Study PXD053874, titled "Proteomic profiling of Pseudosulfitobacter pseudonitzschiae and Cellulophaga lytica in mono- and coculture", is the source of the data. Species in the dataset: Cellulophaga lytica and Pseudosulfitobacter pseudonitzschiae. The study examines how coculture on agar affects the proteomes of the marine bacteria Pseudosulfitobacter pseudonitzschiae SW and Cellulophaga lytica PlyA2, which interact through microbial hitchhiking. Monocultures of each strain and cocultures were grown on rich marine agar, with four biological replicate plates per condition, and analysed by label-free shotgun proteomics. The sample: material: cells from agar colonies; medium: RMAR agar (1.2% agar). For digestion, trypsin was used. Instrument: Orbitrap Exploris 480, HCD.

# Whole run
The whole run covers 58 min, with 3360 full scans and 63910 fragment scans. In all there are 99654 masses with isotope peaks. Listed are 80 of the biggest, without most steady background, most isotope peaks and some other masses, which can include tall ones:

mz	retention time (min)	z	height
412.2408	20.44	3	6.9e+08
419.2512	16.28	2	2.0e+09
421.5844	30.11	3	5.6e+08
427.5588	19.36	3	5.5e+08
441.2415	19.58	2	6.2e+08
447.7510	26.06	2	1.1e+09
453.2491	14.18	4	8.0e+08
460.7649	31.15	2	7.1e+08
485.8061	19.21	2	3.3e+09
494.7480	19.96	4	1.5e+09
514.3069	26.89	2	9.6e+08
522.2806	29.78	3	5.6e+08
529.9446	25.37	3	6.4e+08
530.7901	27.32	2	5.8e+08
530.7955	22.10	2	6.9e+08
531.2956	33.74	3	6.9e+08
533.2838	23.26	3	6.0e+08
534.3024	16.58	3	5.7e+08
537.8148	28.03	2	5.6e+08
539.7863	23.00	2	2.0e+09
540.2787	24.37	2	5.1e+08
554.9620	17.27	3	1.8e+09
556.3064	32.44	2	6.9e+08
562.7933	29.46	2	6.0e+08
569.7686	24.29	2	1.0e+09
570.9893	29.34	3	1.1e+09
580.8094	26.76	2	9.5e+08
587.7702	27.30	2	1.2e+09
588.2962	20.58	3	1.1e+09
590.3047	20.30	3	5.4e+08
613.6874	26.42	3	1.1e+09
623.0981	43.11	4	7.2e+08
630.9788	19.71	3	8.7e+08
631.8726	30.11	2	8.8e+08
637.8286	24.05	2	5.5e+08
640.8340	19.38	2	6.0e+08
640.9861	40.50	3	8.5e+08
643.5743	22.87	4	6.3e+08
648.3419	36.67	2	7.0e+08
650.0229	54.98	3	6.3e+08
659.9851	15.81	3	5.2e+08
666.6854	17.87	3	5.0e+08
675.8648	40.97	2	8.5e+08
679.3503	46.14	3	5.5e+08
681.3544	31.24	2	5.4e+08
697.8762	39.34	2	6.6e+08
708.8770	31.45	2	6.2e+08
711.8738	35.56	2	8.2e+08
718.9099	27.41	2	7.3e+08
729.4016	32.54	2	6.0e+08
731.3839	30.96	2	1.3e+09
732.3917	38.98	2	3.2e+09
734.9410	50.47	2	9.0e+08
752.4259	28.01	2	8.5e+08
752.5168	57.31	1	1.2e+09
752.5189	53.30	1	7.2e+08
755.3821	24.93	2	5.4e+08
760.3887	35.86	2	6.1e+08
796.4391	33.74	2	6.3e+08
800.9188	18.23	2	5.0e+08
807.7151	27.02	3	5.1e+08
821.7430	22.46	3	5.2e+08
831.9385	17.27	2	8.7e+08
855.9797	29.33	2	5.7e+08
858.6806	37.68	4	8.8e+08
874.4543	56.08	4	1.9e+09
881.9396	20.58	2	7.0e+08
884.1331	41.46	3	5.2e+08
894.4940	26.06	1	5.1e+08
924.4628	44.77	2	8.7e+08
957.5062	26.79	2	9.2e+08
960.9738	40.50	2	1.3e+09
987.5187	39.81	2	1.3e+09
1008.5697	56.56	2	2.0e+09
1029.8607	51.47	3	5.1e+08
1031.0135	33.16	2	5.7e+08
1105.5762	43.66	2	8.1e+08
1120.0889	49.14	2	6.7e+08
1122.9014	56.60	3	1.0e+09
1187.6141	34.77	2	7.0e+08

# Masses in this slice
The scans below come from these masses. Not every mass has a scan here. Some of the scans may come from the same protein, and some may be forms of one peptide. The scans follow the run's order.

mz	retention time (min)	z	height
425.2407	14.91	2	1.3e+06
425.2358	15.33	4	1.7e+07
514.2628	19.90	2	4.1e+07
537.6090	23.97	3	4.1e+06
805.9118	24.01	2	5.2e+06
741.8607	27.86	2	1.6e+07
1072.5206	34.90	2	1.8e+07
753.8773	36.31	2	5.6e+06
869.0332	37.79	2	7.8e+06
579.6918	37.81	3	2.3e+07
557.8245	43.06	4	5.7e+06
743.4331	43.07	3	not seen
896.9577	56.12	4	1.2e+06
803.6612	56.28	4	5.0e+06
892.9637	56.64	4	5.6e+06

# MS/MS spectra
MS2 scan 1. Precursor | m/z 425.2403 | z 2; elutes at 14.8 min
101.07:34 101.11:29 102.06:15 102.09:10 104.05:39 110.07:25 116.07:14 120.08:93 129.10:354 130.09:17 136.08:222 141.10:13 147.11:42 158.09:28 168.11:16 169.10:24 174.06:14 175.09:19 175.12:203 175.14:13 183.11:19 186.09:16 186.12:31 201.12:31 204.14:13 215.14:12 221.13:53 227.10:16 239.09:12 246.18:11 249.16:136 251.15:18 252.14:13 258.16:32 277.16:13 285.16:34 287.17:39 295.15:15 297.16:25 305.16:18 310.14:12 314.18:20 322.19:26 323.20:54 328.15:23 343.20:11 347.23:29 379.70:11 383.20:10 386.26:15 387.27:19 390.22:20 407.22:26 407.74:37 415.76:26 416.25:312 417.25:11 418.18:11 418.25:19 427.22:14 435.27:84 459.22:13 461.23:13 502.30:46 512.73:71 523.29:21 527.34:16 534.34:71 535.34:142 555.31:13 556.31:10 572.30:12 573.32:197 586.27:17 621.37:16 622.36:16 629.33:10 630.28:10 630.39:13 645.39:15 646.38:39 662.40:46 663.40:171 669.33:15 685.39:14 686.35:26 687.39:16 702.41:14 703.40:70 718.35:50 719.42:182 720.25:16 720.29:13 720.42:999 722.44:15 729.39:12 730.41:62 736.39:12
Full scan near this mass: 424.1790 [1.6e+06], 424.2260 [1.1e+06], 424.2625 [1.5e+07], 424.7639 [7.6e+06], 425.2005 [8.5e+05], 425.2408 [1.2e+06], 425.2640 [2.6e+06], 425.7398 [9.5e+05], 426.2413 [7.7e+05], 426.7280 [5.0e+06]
Identified fragments: 101.11: imm K; 102.06: imm E; 129.10: y1-H2O; 130.09: y1-NH3; 136.08: imm Y; 147.11: y1; 246.18: y2; 249.16: a2; 277.16: b2; 287.17: y5++; 347.23: y3; 555.31: y5-H2O; 556.31: y5-NH3; 573.32: y5; 736.39: y6
Top candidate: LYPETVK - 65%
Likely also present: KGQVLFR [z=2] - 175.12: y1; 186.12: b2; 314.18: b3; 322.19: y2; 435.27: y3; 534.34: y4; 662.40: y5; 719.42: y6

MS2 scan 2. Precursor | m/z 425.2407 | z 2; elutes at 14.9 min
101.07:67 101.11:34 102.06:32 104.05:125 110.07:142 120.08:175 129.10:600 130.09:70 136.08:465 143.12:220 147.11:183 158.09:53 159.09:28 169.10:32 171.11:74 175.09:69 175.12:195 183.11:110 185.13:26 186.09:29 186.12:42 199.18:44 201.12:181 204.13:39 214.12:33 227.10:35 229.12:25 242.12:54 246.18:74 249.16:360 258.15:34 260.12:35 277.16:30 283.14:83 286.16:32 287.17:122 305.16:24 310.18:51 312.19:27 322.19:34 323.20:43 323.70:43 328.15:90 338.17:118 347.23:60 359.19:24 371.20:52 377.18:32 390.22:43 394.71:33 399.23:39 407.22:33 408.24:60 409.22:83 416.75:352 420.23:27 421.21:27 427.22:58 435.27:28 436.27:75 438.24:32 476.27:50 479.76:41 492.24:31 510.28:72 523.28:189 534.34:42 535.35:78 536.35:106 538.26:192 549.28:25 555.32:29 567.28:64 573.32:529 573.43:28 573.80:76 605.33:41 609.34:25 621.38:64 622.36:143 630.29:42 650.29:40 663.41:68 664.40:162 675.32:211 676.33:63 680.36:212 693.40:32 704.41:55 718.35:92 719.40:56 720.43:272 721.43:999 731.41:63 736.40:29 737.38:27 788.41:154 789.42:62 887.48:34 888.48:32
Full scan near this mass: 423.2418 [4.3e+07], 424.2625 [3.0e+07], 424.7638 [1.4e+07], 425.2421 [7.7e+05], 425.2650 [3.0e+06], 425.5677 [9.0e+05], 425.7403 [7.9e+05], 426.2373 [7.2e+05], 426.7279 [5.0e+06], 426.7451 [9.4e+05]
Identified fragments: 101.11: imm K; 102.06: imm E; 129.10: y1-H2O; 130.09: y1-NH3; 136.08: imm Y; 147.11: y1; 246.18: y2; 249.16: a2; 277.16: b2; 287.17: y5++; 328.15: int. PET; 347.23: y3; 427.22: int. PETV; 476.27: y4; 555.32: y5-H2O; 573.32: y5
Top candidate: LYPETVK - 95%

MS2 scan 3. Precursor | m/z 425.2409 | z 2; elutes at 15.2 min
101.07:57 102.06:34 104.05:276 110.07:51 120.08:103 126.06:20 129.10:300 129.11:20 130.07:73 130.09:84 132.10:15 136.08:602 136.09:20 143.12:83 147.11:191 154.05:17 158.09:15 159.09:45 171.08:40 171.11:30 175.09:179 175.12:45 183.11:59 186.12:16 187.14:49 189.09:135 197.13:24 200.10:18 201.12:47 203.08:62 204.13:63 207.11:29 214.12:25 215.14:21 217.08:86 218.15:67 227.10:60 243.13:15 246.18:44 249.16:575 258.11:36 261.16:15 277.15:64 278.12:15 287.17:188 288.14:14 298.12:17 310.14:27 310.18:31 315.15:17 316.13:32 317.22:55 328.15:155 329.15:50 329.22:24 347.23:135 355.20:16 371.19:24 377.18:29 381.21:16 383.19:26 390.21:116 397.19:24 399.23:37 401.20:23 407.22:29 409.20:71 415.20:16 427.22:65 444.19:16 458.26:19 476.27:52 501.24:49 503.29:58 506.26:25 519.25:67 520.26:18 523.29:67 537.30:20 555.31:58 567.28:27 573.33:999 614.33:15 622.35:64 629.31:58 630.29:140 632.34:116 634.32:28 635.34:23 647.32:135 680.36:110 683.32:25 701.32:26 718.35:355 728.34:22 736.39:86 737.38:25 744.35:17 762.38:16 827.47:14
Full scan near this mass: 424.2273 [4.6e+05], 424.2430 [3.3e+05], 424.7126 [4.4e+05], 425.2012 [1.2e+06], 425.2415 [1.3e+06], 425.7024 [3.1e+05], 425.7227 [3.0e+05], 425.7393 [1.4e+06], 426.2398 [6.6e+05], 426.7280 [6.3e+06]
Same precursor as scan 2 and at about the same time. Shared peaks include scan 2's b2, y1, y2, y3, y4, y5 and y5++.
Identified fragments: 102.06: imm E; 129.10: y1-H2O; 130.09: y1-NH3; 136.08: imm Y; 147.11: y1; 246.18: y2; 249.16: a2; 277.15: b2; 287.17: y5++; 310.14: int. PET-H2O; 328.15: int. PET; 329.22: y3-H2O; 347.23: y3; 427.22: int. PETV; 458.26: y4-H2O; 476.27: y4; 555.31: y5-H2O; 573.33: y5; 736.39: y6
Top candidate: LYPETVK - 95%

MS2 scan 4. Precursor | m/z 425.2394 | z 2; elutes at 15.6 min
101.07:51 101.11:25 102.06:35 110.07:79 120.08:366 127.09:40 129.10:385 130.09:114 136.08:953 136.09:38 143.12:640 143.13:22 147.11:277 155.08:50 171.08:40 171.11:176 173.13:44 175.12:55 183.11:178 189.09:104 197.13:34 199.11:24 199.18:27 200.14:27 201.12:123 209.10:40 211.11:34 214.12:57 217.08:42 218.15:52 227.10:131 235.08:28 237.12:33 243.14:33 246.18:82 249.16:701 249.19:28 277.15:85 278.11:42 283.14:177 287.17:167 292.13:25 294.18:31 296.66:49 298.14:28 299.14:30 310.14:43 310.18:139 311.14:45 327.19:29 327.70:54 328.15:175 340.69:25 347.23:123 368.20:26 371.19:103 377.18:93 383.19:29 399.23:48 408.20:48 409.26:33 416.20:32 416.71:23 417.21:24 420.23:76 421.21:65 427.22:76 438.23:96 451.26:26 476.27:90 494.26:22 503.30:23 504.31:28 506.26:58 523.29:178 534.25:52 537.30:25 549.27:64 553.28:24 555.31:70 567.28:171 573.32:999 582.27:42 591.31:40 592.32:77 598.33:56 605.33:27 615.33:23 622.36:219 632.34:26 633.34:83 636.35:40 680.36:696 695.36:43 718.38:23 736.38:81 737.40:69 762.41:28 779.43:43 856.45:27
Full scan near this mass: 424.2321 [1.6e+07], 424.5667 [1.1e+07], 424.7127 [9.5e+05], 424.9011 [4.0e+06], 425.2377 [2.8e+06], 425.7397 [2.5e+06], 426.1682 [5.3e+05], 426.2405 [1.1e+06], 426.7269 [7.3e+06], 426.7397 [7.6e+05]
Same precursor as scan 2. The peaks in common include scan 2's b2, y1, y2, y3, y4, y5 and y5++.
Identified fragments: 101.11: imm K; 102.06: imm E; 129.10: y1-H2O; 130.09: y1-NH3; 136.08: imm Y; 147.11: y1; 246.18: y2; 249.16: a2; 277.15: b2; 287.17: y5++; 310.14: int. PET-H2O; 328.15: int. PET; 347.23: y3; 427.22: int. PETV; 476.27: y4; 555.31: y5-H2O; 573.32: y5; 718.38: y6-H2O; 736.38: y6
Top candidate: LYPETVK - 95%

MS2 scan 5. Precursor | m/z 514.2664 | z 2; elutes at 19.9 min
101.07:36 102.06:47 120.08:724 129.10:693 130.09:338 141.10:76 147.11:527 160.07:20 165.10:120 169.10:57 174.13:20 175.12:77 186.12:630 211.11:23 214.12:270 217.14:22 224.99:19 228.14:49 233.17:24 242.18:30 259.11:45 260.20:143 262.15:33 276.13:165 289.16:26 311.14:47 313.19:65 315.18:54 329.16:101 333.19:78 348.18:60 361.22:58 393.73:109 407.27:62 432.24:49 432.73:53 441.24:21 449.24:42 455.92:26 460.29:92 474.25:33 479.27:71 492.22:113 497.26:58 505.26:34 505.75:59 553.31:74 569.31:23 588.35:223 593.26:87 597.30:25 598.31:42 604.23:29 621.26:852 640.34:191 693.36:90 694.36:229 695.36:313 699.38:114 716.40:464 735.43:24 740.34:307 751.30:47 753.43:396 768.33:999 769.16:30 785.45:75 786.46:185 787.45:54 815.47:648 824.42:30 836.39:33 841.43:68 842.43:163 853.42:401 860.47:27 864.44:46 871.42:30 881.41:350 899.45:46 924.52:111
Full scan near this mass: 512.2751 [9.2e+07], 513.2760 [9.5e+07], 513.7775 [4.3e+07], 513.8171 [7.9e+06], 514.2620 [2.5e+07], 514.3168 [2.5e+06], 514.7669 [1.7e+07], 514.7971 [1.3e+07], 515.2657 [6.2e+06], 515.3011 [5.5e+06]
Identified fragments: 102.06: imm E; 120.08: imm F; 129.10: y1-H2O; 130.09: y1-NH3; 147.11: y1; 242.18: y2-H2O; 260.20: y2; 311.14: b5++; 329.16: b3; 407.27: y3; 492.22: b4; 505.26: prec-H2O++; 505.75: prec-NH3++; 621.26: b5; 699.38: y5; 740.34: a6; 751.30: b6-NH3; 768.33: b6; 853.42: a7; 871.42: y7; 881.41: b7
Top candidate: RGDYEFIK - 99%
Likely also present: NVVQQVVSR [z=2] - 175.12: y1; 214.12: b2; 262.15: y2; 313.19: b3; 361.22: y3; 460.29: y4; 569.31: b5; 588.35: y5; 716.40: y6; 815.47: y7

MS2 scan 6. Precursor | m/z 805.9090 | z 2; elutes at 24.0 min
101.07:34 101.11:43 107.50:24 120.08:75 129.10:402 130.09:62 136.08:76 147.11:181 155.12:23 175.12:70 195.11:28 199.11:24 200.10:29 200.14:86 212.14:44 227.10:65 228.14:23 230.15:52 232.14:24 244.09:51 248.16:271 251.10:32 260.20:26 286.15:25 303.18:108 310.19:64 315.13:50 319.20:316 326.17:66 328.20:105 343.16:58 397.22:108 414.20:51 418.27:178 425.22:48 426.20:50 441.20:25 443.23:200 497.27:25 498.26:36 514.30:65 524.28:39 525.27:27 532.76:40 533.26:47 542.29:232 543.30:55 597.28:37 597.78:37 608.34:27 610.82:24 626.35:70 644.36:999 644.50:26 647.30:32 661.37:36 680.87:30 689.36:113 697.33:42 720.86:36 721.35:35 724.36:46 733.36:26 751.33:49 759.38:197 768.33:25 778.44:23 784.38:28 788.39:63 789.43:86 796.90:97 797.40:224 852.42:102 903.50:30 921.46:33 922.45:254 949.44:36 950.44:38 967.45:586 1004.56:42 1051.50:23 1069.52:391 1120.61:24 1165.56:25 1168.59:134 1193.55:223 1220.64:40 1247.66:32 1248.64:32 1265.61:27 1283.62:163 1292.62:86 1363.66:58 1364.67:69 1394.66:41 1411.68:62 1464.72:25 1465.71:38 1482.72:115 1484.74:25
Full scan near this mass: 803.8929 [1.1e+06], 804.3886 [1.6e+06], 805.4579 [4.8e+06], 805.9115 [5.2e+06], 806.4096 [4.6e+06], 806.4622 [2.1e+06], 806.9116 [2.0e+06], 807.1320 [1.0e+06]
Identified fragments: 101.07: imm Q; 101.11: a1; 120.08: imm F; 129.10: y1-H2O; 130.09: y1-NH3; 136.08: imm Y; 147.11: y1; 199.11: int. PE-CO; 200.10: int. AQ; 200.14: b2; 227.10: int. PE; 230.15: y2-H2O; 244.09: int. QD; 248.16: y2; 310.19: b3-H2O; 315.13: int. AQD; 319.20: y3; 326.17: int. PEV; 328.20: b3; 343.16: int. QDV; 414.20: int. AQDV; 418.27: y4; 425.22: b4-H2O; 426.20: b4-NH3; 441.20: int. DPEV; 443.23: b4; 498.26: int. PEVAT; 514.30: a5; 524.28: b5-H2O; 525.27: b5-NH3; 532.76: b9++; 533.26: b9++ isotope; 542.29: b5; 597.28: b10++; 597.78: b10++ isotope; 626.35: y6-H2O; 644.36: y6; 661.37: a6; 689.36: b6; 697.33: y12-H2O++; 759.38: y7; 796.90: prec-H2O++; 797.40: prec-NH3++; 852.42: b7; 922.45: y8; 949.44: b8-H2O; 950.44: b8-H2O isotope; 967.45: b8; 1051.50: y9-H2O; 1069.52: y9; 1165.56: a10; 1168.59: y10; 1193.55: b10; 1265.61: y11-H2O; 1283.62: y11; 1292.62: b11; 1363.66: b12; 1364.67: b12 isotope; 1394.66: y12-NH3; 1411.68: y12; 1464.72: b13; 1465.71: b13 isotope; 1482.72: y13
Top candidate: KAQDVFYDPEVATK - 99%

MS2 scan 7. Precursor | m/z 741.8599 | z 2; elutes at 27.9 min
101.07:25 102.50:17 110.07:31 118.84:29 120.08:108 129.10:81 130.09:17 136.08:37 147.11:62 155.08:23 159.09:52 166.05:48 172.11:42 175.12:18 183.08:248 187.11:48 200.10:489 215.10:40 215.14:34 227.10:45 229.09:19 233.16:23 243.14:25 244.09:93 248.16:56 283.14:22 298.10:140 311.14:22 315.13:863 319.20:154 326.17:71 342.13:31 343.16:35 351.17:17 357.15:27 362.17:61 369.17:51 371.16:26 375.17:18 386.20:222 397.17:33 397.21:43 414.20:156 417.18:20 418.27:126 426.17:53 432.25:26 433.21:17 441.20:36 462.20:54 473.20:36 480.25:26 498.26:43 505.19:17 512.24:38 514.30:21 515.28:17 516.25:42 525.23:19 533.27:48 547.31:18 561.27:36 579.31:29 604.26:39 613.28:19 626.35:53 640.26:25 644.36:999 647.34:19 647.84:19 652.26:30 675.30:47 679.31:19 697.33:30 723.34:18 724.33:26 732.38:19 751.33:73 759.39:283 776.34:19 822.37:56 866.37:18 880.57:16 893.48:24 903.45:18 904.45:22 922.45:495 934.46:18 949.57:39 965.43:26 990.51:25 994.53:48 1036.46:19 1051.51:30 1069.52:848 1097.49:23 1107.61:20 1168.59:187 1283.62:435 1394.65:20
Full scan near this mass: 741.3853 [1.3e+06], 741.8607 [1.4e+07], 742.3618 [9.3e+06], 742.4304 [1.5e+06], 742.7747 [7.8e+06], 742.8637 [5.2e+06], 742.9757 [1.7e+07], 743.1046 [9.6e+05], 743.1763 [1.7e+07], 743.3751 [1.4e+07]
Against scan 6, the neutral mass is about 128.10 Da lighter. The peaks in common include that scan's y3, y4, y6, y7, y8, y9, y10 and y11. Moved by the same mass: scan 6's b3 to 200.10 (b2 here), b4 to 315.13 (b3 here), b5 to 414.20 (b4 here), b6 to 561.27 (b5 here), b7 to 724.33 (b6 here).
Identified fragments: 101.07: imm Q; 120.08: imm F; 129.10: y1-H2O; 130.09: y1-NH3; 136.08: imm Y; 147.11: y1; 172.11: a2; 183.08: b2-NH3; 187.11: int. DV-CO; 200.10: b2; 215.10: int. DV; 227.10: int. PE; 244.09: int. QD; 248.16: y2; 283.14: int. FY-CO; 298.10: b3-NH3; 311.14: int. FY; 315.13: b3; 319.20: y3; 326.17: int. PEV; 342.13: int. DPE; 343.16: int. QDV; 362.17: int. DVF; 386.20: a4; 397.21: int. PEVA; 414.20: b4; 418.27: y4; 426.17: int. FYD; 441.20: int. DPEV; 498.26: int. PEVAT; 505.19: int. YDPE; 525.23: int. DVFY; 533.27: a5; 547.31: y5; 561.27: b5; 626.35: y6-H2O; 644.36: y6; 697.33: y12-H2O++; 724.33: b6; 759.39: y7; 904.45: y8-H2O; 922.45: y8; 1051.51: y9-H2O; 1069.52: y9; 1168.59: y10; 1283.62: y11; 1394.65: y12-NH3
Top candidate: AQDVFYDPEVATK - 99%

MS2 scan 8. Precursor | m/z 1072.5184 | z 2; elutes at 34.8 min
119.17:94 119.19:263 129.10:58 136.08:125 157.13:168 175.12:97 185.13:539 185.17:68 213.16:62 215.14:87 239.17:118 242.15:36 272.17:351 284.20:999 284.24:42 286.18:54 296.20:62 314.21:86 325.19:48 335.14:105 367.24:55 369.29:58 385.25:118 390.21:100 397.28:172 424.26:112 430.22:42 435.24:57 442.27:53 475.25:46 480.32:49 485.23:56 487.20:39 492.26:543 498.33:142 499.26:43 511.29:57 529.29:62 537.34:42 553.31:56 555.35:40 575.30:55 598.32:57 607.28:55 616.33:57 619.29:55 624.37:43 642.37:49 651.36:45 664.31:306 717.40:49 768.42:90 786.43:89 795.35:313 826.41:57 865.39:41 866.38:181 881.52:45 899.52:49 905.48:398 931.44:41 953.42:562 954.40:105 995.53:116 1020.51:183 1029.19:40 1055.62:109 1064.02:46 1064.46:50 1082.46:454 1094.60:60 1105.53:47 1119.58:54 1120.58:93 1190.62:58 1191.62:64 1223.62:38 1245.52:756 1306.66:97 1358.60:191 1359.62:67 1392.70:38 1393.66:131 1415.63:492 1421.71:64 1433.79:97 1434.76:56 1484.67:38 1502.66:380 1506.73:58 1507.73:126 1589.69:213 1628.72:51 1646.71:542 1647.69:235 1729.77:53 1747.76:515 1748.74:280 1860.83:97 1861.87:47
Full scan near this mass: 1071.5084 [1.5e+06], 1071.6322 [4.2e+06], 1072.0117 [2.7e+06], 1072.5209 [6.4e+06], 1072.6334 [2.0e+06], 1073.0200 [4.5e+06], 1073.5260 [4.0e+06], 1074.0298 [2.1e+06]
Identified fragments: 136.08: imm Y; 157.13: a2; 175.12: y1; 185.13: b2; 185.17: int. LV-CO; 213.16: int. LV; 215.14: int. IT; 272.17: y2; 284.20: b3; 296.20: int. VIT-H2O; 314.21: int. VIT; 369.29: a4; 397.28: b4; 435.24: y3; 480.32: b5-H2O; 492.26: y4; 498.33: b5; 537.34: b6-H2O; 555.35: b6; 607.28: y5; 624.37: b7-H2O; 664.31: y6; 768.42: b9-H2O; 786.43: b9; 795.35: y7; 866.38: y8; 881.52: b10-H2O; 899.52: b10; 953.42: y9; 1082.46: y10; 1191.62: b12; 1245.52: y11; 1358.60: y12; 1415.63: y13; 1502.66: y14; 1589.69: y15; 1628.72: y16-H2O; 1646.71: y16; 1747.76: y17; 1860.83: y18
Top candidate: ALVITGSSGLYESAMGDGYPR - 99%

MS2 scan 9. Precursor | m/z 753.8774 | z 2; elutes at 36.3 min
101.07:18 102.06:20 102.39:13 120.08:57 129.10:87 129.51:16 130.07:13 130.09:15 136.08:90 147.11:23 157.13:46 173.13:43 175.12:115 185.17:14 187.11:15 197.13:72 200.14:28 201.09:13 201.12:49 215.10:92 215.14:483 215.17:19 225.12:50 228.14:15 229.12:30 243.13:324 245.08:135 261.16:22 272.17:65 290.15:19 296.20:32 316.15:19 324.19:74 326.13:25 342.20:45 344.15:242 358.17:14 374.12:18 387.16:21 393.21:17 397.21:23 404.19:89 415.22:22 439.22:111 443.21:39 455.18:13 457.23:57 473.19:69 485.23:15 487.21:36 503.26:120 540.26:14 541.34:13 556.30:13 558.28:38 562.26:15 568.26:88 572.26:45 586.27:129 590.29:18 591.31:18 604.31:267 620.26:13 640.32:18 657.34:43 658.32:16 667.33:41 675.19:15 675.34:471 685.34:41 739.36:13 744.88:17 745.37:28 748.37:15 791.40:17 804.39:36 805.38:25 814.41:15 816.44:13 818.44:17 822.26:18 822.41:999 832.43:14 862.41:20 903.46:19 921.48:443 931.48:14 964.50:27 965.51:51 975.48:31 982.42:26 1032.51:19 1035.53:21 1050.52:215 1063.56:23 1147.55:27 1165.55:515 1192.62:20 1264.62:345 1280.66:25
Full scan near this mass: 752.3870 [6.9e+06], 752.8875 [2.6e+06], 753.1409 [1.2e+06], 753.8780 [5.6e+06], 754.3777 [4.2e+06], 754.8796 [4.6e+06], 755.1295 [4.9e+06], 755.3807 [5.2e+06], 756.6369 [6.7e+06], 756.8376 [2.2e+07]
Identified fragments: 102.06: a1; 120.08: imm F; 173.13: int. TV-CO; 175.12: y1; 187.11: int. VD-CO; 201.12: int. TV; 215.10: int. VD; 215.14: a2; 225.12: b2-H2O; 229.12: int. EV; 243.13: b2; 245.08: int. DE; 290.15: y2; 324.19: b3-H2O; 326.13: int. VDE-H2O; 342.20: b3; 344.15: int. VDE; 387.16: y3-NH3; 404.19: y3; 439.22: b4-H2O; 443.21: int. VDEV; 457.23: b4; 503.26: y4; 558.28: a5; 568.26: b5-H2O; 586.27: b5; 604.31: y5; 667.33: b6-H2O; 675.34: y6; 685.34: b6; 745.37: prec-NH3++; 804.39: y7-H2O; 805.38: y7-NH3; 822.41: y7; 921.48: y8; 1032.51: y9-H2O; 1050.52: y9; 1147.55: y10-H2O; 1165.55: y10; 1264.62: y11
Top candidate: EIVDEVFATVNDR - 99%

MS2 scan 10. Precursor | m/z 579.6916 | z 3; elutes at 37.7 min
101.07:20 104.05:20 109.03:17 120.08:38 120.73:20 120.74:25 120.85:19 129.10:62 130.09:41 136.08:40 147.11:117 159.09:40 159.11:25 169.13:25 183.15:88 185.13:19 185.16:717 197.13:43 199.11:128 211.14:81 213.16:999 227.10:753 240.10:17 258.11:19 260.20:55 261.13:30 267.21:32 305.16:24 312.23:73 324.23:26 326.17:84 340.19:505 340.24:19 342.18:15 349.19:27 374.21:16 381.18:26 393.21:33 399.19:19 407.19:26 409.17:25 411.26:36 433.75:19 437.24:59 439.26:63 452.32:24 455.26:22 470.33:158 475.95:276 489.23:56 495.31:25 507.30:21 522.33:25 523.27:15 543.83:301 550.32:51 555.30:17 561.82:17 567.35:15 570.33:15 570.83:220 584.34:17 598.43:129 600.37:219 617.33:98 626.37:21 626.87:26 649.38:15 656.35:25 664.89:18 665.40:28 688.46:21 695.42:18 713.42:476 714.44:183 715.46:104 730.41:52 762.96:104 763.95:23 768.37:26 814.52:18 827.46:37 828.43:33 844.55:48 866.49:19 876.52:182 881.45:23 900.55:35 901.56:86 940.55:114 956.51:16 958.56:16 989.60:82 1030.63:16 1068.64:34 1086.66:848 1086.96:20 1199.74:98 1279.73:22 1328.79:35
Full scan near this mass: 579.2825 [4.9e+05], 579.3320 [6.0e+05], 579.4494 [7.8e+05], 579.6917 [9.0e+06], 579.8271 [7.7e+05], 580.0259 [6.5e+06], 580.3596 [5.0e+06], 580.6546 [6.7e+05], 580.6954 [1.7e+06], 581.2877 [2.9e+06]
Identified fragments: 129.10: y1-H2O; 130.09: y1-NH3; 136.08: imm Y; 147.11: y1; 169.13: int. VP-CO; 183.15: int. LP-CO; 185.16: a2; 197.13: int. VP; 199.11: int. PE-CO; 211.14: int. LP; 213.16: b2; 227.10: int. PE; 260.20: y2; 312.23: b3; 324.23: int. LPI; 326.17: int. VPE; 340.19: int. PEL; 374.21: int. PIY; 407.19: int. YDK; 437.24: int. PELP; 439.26: int. LVPE; 452.32: y4-H2O; 470.33: y4; 475.95: y12+++; 489.23: int. PIYD; 495.31: y8++; 543.83: y9++; 550.32: int. PELPI; 598.43: y5; 600.37: y10++; 617.33: int. PIYDK; 664.89: y11++; 713.42: y12++; 762.96: y13++; 876.52: y7; 989.60: y8; 1068.64: y9-H2O; 1086.66: y9; 1199.74: y10; 1328.79: y11
Top candidate: VLVPELPIYDKPLLK - 99%

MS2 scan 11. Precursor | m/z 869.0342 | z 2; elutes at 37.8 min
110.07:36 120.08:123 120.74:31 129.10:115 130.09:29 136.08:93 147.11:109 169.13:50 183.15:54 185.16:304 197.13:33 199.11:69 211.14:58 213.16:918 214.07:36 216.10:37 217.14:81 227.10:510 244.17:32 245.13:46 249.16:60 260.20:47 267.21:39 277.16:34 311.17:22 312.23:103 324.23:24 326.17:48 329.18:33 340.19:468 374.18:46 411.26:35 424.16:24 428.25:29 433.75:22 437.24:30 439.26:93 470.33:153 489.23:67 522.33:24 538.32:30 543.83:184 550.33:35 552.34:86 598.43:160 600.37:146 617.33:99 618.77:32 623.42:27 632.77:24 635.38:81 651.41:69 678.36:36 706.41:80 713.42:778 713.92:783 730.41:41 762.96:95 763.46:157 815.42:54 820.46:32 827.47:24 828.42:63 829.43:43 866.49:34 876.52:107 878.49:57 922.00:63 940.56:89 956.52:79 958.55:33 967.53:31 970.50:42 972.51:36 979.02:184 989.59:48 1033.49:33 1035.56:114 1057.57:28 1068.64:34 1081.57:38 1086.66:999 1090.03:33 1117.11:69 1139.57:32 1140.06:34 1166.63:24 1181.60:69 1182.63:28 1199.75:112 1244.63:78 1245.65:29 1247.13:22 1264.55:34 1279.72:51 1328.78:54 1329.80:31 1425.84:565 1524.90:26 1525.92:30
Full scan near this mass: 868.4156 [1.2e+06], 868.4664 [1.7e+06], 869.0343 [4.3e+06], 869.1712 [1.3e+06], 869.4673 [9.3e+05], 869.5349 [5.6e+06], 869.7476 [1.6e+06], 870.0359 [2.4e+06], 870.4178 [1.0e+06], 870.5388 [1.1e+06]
Same neutral mass as scan 10, in a different charge state and at about the same time. Shared peaks include scan 10's y7, y9, y9++, y10, y10++, y11, y12++ and y13++.
Identified fragments: 129.10: y1-H2O; 130.09: y1-NH3; 136.08: imm Y; 147.11: y1; 169.13: int. VP-CO; 183.15: int. LP-CO; 185.16: a2; 197.13: int. VP; 199.11: int. PE-CO; 211.14: int. LP; 213.16: b2; 227.10: int. PE; 249.16: int. IY-CO; 260.20: y2; 277.16: int. IY; 312.23: b3; 324.23: int. LPI; 326.17: int. VPE; 340.19: int. PEL; 437.24: int. PELP; 439.26: int. LVPE; 470.33: y4; 489.23: int. PIYD; 538.32: b5; 543.83: y9++; 550.33: int. PELPI; 598.43: y5; 600.37: y10++; 617.33: int. PIYDK; 623.42: a6; 651.41: b6; 713.42: y12++; 713.92: y12++ isotope; 762.96: y13++; 763.46: y13++ isotope; 876.52: y7; 1068.64: y9-H2O; 1086.66: y9; 1199.75: y10; 1328.78: y11; 1425.84: y12; 1524.90: y13; 1525.92: y13 isotope
Top candidate: VLVPELPIYDKPLLK - 99%

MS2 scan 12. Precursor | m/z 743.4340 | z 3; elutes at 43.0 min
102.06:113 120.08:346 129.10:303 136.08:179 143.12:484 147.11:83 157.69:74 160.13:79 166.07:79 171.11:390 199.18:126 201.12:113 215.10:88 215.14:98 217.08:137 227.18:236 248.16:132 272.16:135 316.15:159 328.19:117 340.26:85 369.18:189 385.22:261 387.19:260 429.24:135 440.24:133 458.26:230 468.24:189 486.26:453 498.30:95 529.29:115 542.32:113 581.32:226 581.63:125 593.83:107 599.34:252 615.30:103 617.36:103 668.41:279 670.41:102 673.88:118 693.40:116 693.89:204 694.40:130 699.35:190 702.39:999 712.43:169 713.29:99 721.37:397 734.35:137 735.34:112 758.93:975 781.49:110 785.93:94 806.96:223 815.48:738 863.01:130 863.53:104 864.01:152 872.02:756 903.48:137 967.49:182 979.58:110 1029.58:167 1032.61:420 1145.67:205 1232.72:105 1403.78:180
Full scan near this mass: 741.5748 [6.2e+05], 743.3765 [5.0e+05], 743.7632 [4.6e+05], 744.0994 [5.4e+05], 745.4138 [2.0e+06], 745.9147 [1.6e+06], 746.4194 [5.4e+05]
Identified fragments: 129.10: y1-H2O; 143.12: a2; 147.11: y1; 171.11: b2; 199.18: int. IL-CO; 201.12: int. SL; 215.14: int. LT; 217.08: int. TD; 227.18: int. IL; 248.16: y2; 272.16: b3; 316.15: int. TDV; 328.19: int. DVI; 340.26: int. ILL; 369.18: b4-H2O; 385.22: y3; 387.19: b4; 458.26: a5; 468.24: b5-H2O; 486.26: b5; 498.30: y4; 599.34: b6; 668.41: y6; 673.88: y13++; 693.40: y14-H2O++; 693.89: y14-NH3++; 702.39: y14++; 712.43: b7; 758.93: y15++; 781.49: y7; 806.96: y16-NH3++; 815.48: y16++; 863.01: y17-H2O++; 872.02: y17++; 1029.58: y20++; 1032.61: y10; 1145.67: y11; 1232.72: y12; 1403.78: y14
Top candidate: GLTDVILLGNSLGGHIGLLHTK - 99%

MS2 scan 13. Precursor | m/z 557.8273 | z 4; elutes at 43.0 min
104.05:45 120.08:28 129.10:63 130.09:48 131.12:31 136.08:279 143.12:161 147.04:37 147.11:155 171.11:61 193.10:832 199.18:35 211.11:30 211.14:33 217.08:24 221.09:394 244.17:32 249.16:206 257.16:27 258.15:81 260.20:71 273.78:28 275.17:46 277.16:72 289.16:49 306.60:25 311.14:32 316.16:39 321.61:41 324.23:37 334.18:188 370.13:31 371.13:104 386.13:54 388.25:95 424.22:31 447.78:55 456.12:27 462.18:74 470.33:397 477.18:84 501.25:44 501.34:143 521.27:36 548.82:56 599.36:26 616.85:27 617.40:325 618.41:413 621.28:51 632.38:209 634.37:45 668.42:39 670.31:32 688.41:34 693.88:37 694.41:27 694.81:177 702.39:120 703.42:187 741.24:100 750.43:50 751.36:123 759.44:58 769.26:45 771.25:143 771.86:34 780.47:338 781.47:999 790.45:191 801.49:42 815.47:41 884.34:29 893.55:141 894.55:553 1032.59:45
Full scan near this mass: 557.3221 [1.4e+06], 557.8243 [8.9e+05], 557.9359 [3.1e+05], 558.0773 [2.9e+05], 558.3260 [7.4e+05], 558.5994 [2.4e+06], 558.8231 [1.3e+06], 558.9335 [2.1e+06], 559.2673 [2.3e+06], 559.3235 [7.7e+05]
The same neutral mass as scan 12, at another charge and at about the same time. Shared peaks include scan 12's b2, y1, y6, y10, y14++ and y16++.
Identified fragments: 129.10: y1-H2O; 130.09: y1-NH3; 143.12: a2; 147.11: y1; 171.11: b2; 244.17: a3; 616.85: y12++; 668.42: y6; 693.88: y14-NH3++; 694.41: b7-H2O; 702.39: y14++; 750.43: y15-NH3++; 815.47: y16++; 1032.59: y10
Top candidate: GLTDVILLGNSLGGHIGLLHTK - 90%
Likely also present: GYLYFPLIK [z=2] - 221.09: b2; 260.20: y2; 334.18: b3; 470.33: y4; 617.40: y5; 780.47: y6; 893.55: y7

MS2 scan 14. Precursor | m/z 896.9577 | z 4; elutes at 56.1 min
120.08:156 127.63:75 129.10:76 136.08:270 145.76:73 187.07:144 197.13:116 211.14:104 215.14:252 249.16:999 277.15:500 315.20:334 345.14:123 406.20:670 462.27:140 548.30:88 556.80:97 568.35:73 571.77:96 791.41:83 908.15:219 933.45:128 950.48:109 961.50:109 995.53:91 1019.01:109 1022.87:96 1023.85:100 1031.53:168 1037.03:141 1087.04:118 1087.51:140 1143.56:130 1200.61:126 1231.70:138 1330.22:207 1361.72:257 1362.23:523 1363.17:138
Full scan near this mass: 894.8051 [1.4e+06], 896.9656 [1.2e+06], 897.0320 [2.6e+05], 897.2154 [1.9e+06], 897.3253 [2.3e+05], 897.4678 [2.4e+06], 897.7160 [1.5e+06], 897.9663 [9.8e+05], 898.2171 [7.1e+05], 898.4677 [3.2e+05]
Identified fragments: 120.08: imm F; 129.10: y1-H2O; 136.08: imm Y; 187.07: int. GE; 211.14: int. PL; 249.16: a2; 277.15: b2; 315.20: y3; 406.20: b3; 462.27: y4; 908.15: y25+++; 933.45: y17++; 1022.87: y29+++; 1087.04: y20++; 1143.56: y10; 1361.72: y25++; 1362.23: y25++ isotope
Top candidate: YIEIGEGTPLIILHGLM[Oxidation]GGLSNFQGVMEHFPAK - 45% / YIEIGEGTPLIILHGLMGGLSNFQGVM[Oxidation]EHFPAK - 40%
Localization is not certain.

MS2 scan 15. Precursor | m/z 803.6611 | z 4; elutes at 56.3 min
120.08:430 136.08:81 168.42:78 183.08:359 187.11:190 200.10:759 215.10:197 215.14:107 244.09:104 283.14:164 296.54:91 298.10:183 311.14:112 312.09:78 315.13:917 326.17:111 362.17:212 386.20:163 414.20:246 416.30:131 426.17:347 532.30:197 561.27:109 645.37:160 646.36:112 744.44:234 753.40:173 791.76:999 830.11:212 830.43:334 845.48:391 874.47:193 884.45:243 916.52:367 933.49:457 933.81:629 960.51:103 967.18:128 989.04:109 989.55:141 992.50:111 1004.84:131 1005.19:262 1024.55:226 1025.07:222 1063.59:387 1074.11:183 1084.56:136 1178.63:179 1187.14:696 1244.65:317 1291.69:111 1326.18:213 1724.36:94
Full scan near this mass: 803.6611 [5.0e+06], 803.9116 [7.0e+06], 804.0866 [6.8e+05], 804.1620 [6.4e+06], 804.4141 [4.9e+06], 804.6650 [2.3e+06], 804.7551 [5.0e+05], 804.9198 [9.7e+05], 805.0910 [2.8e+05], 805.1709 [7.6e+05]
Against scan 7, this peptide measures about 1728.91 Da heavier. Shared peaks include that scan's b2, b3, b4 and b5.
Identified fragments: 120.08: imm F; 136.08: imm Y; 183.08: b2-NH3; 187.11: int. DV-CO; 200.10: b2; 215.10: int. DV; 244.09: int. QD; 283.14: int. FY-CO; 298.10: b3-NH3; 311.14: int. FY; 315.13: b3; 326.17: int. PEV; 362.17: int. DVF; 386.20: a4; 414.20: b4; 416.30: y3; 426.17: int. FYD; 532.30: y9++; 561.27: b5; 645.37: y5; 646.36: y11++; 744.44: y6; 753.40: y13++; 791.76: y21+++; 830.11: y22+++; 845.48: y7; 874.47: y15++; 884.45: y23+++; 916.52: y8; 933.49: y24+++; 989.04: y17++; 1004.84: y26+++; 1024.55: y18++; 1063.59: y9; 1074.11: y19++; 1178.63: y21-NH3++; 1187.14: y21++; 1244.65: y22++; 1291.69: y11; 1326.18: y23++
Top candidate: AQDVFYDPEVATKEIVDEVFATVNDRIK - 99%

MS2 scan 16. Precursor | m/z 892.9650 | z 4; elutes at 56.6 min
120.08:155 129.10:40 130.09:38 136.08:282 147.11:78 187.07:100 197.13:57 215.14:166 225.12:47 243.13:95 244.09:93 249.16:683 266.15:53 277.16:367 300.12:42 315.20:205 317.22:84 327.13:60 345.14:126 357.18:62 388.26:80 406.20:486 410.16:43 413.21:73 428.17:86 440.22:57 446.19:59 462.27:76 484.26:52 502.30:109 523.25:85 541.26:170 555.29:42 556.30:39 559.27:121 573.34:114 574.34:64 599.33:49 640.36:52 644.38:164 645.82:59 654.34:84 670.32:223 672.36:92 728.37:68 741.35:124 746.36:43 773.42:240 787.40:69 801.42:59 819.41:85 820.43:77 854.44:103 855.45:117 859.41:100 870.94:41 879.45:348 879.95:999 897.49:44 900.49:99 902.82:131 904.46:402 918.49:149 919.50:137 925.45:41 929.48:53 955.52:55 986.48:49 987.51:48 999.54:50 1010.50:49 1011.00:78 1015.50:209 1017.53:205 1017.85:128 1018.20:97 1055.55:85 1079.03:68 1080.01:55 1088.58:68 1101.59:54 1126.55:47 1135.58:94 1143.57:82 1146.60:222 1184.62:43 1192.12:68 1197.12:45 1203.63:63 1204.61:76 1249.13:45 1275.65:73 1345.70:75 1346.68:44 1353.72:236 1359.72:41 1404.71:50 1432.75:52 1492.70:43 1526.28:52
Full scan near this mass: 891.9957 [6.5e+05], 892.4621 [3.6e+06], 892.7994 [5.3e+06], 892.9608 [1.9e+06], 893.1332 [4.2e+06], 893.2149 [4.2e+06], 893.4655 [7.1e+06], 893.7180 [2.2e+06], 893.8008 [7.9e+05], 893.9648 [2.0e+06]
Identified fragments: 120.08: imm F; 129.10: y1-H2O; 130.09: y1-NH3; 136.08: imm Y; 147.11: y1; 244.09: int. GEG; 249.16: a2; 277.16: b2; 315.20: y3; 345.14: int. GEGT; 357.18: int. IGEG; 406.20: b3; 462.27: y4; 599.33: y5; 645.82: y11++; 728.37: y6; 746.36: y13++; 859.41: y7; 902.82: y25+++; 925.45: y17++; 955.52: y27+++; 1010.50: y19++; 1011.00: y19++ isotope; 1015.50: y9; 1017.53: y29+++; 1055.55: b10-H2O; 1079.03: y20++; 1126.55: y10-NH3; 1135.58: y21++; 1143.57: y10; 1192.12: y22++; 1353.72: y25++; 1432.75: y27++
Top candidate: YIEIGEGTPLIILHGLMGGLSNFQGVMEHFPAK - 99%

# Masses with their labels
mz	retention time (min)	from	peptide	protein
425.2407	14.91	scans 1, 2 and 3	LYPETVK	Alpha/beta hydrolase fold protein (F0RDS4)
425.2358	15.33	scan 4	LYPETVK	Alpha/beta hydrolase fold protein (F0RDS4)
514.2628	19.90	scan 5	RGDYEFIK	Alpha/beta hydrolase fold protein (F0RDS4)
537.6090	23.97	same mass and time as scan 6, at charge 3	KAQDVFYDPEVATK	Alpha/beta hydrolase fold protein (F0RDS4)
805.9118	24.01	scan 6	KAQDVFYDPEVATK	Alpha/beta hydrolase fold protein (F0RDS4)
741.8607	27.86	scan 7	AQDVFYDPEVATK	Alpha/beta hydrolase fold protein (F0RDS4)
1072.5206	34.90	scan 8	ALVITGSSGLYESAMGDGYPR	Alpha/beta hydrolase fold protein (F0RDS4)
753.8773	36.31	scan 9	EIVDEVFATVNDR	Alpha/beta hydrolase fold protein (F0RDS4)
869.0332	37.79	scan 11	VLVPELPIYDKPLLK	Alpha/beta hydrolase fold protein (F0RDS4)
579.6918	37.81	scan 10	VLVPELPIYDKPLLK	Alpha/beta hydrolase fold protein (F0RDS4)
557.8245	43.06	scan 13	GLTDVILLGNSLGGHIGLLHTK	Alpha/beta hydrolase fold protein (F0RDS4)
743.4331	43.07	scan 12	GLTDVILLGNSLGGHIGLLHTK	Alpha/beta hydrolase fold protein (F0RDS4)
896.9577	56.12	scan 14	YIEIGEGTPLIILHGLM[Oxidation]GGLSNFQGVMEHFPAK (site uncertain)	Alpha/beta hydrolase fold protein (F0RDS4)
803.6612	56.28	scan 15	AQDVFYDPEVATKEIVDEVFATVNDRIK	Alpha/beta hydrolase fold protein (F0RDS4)
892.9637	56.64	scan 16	YIEIGEGTPLIILHGLMGGLSNFQGVMEHFPAK	Alpha/beta hydrolase fold protein (F0RDS4)

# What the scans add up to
- Scans 2, 3, 4, 5, 6, 7, 8, 9, 10, 11, 12, 13, 14, 15 and 16: 10 peptides of Alpha/beta hydrolase fold protein (Celly_2013, F0RDS4). These scans cover residues 13-45, 49-63, 81-138 and 140-168 of its 254 residues. Scan 1 may belong here too.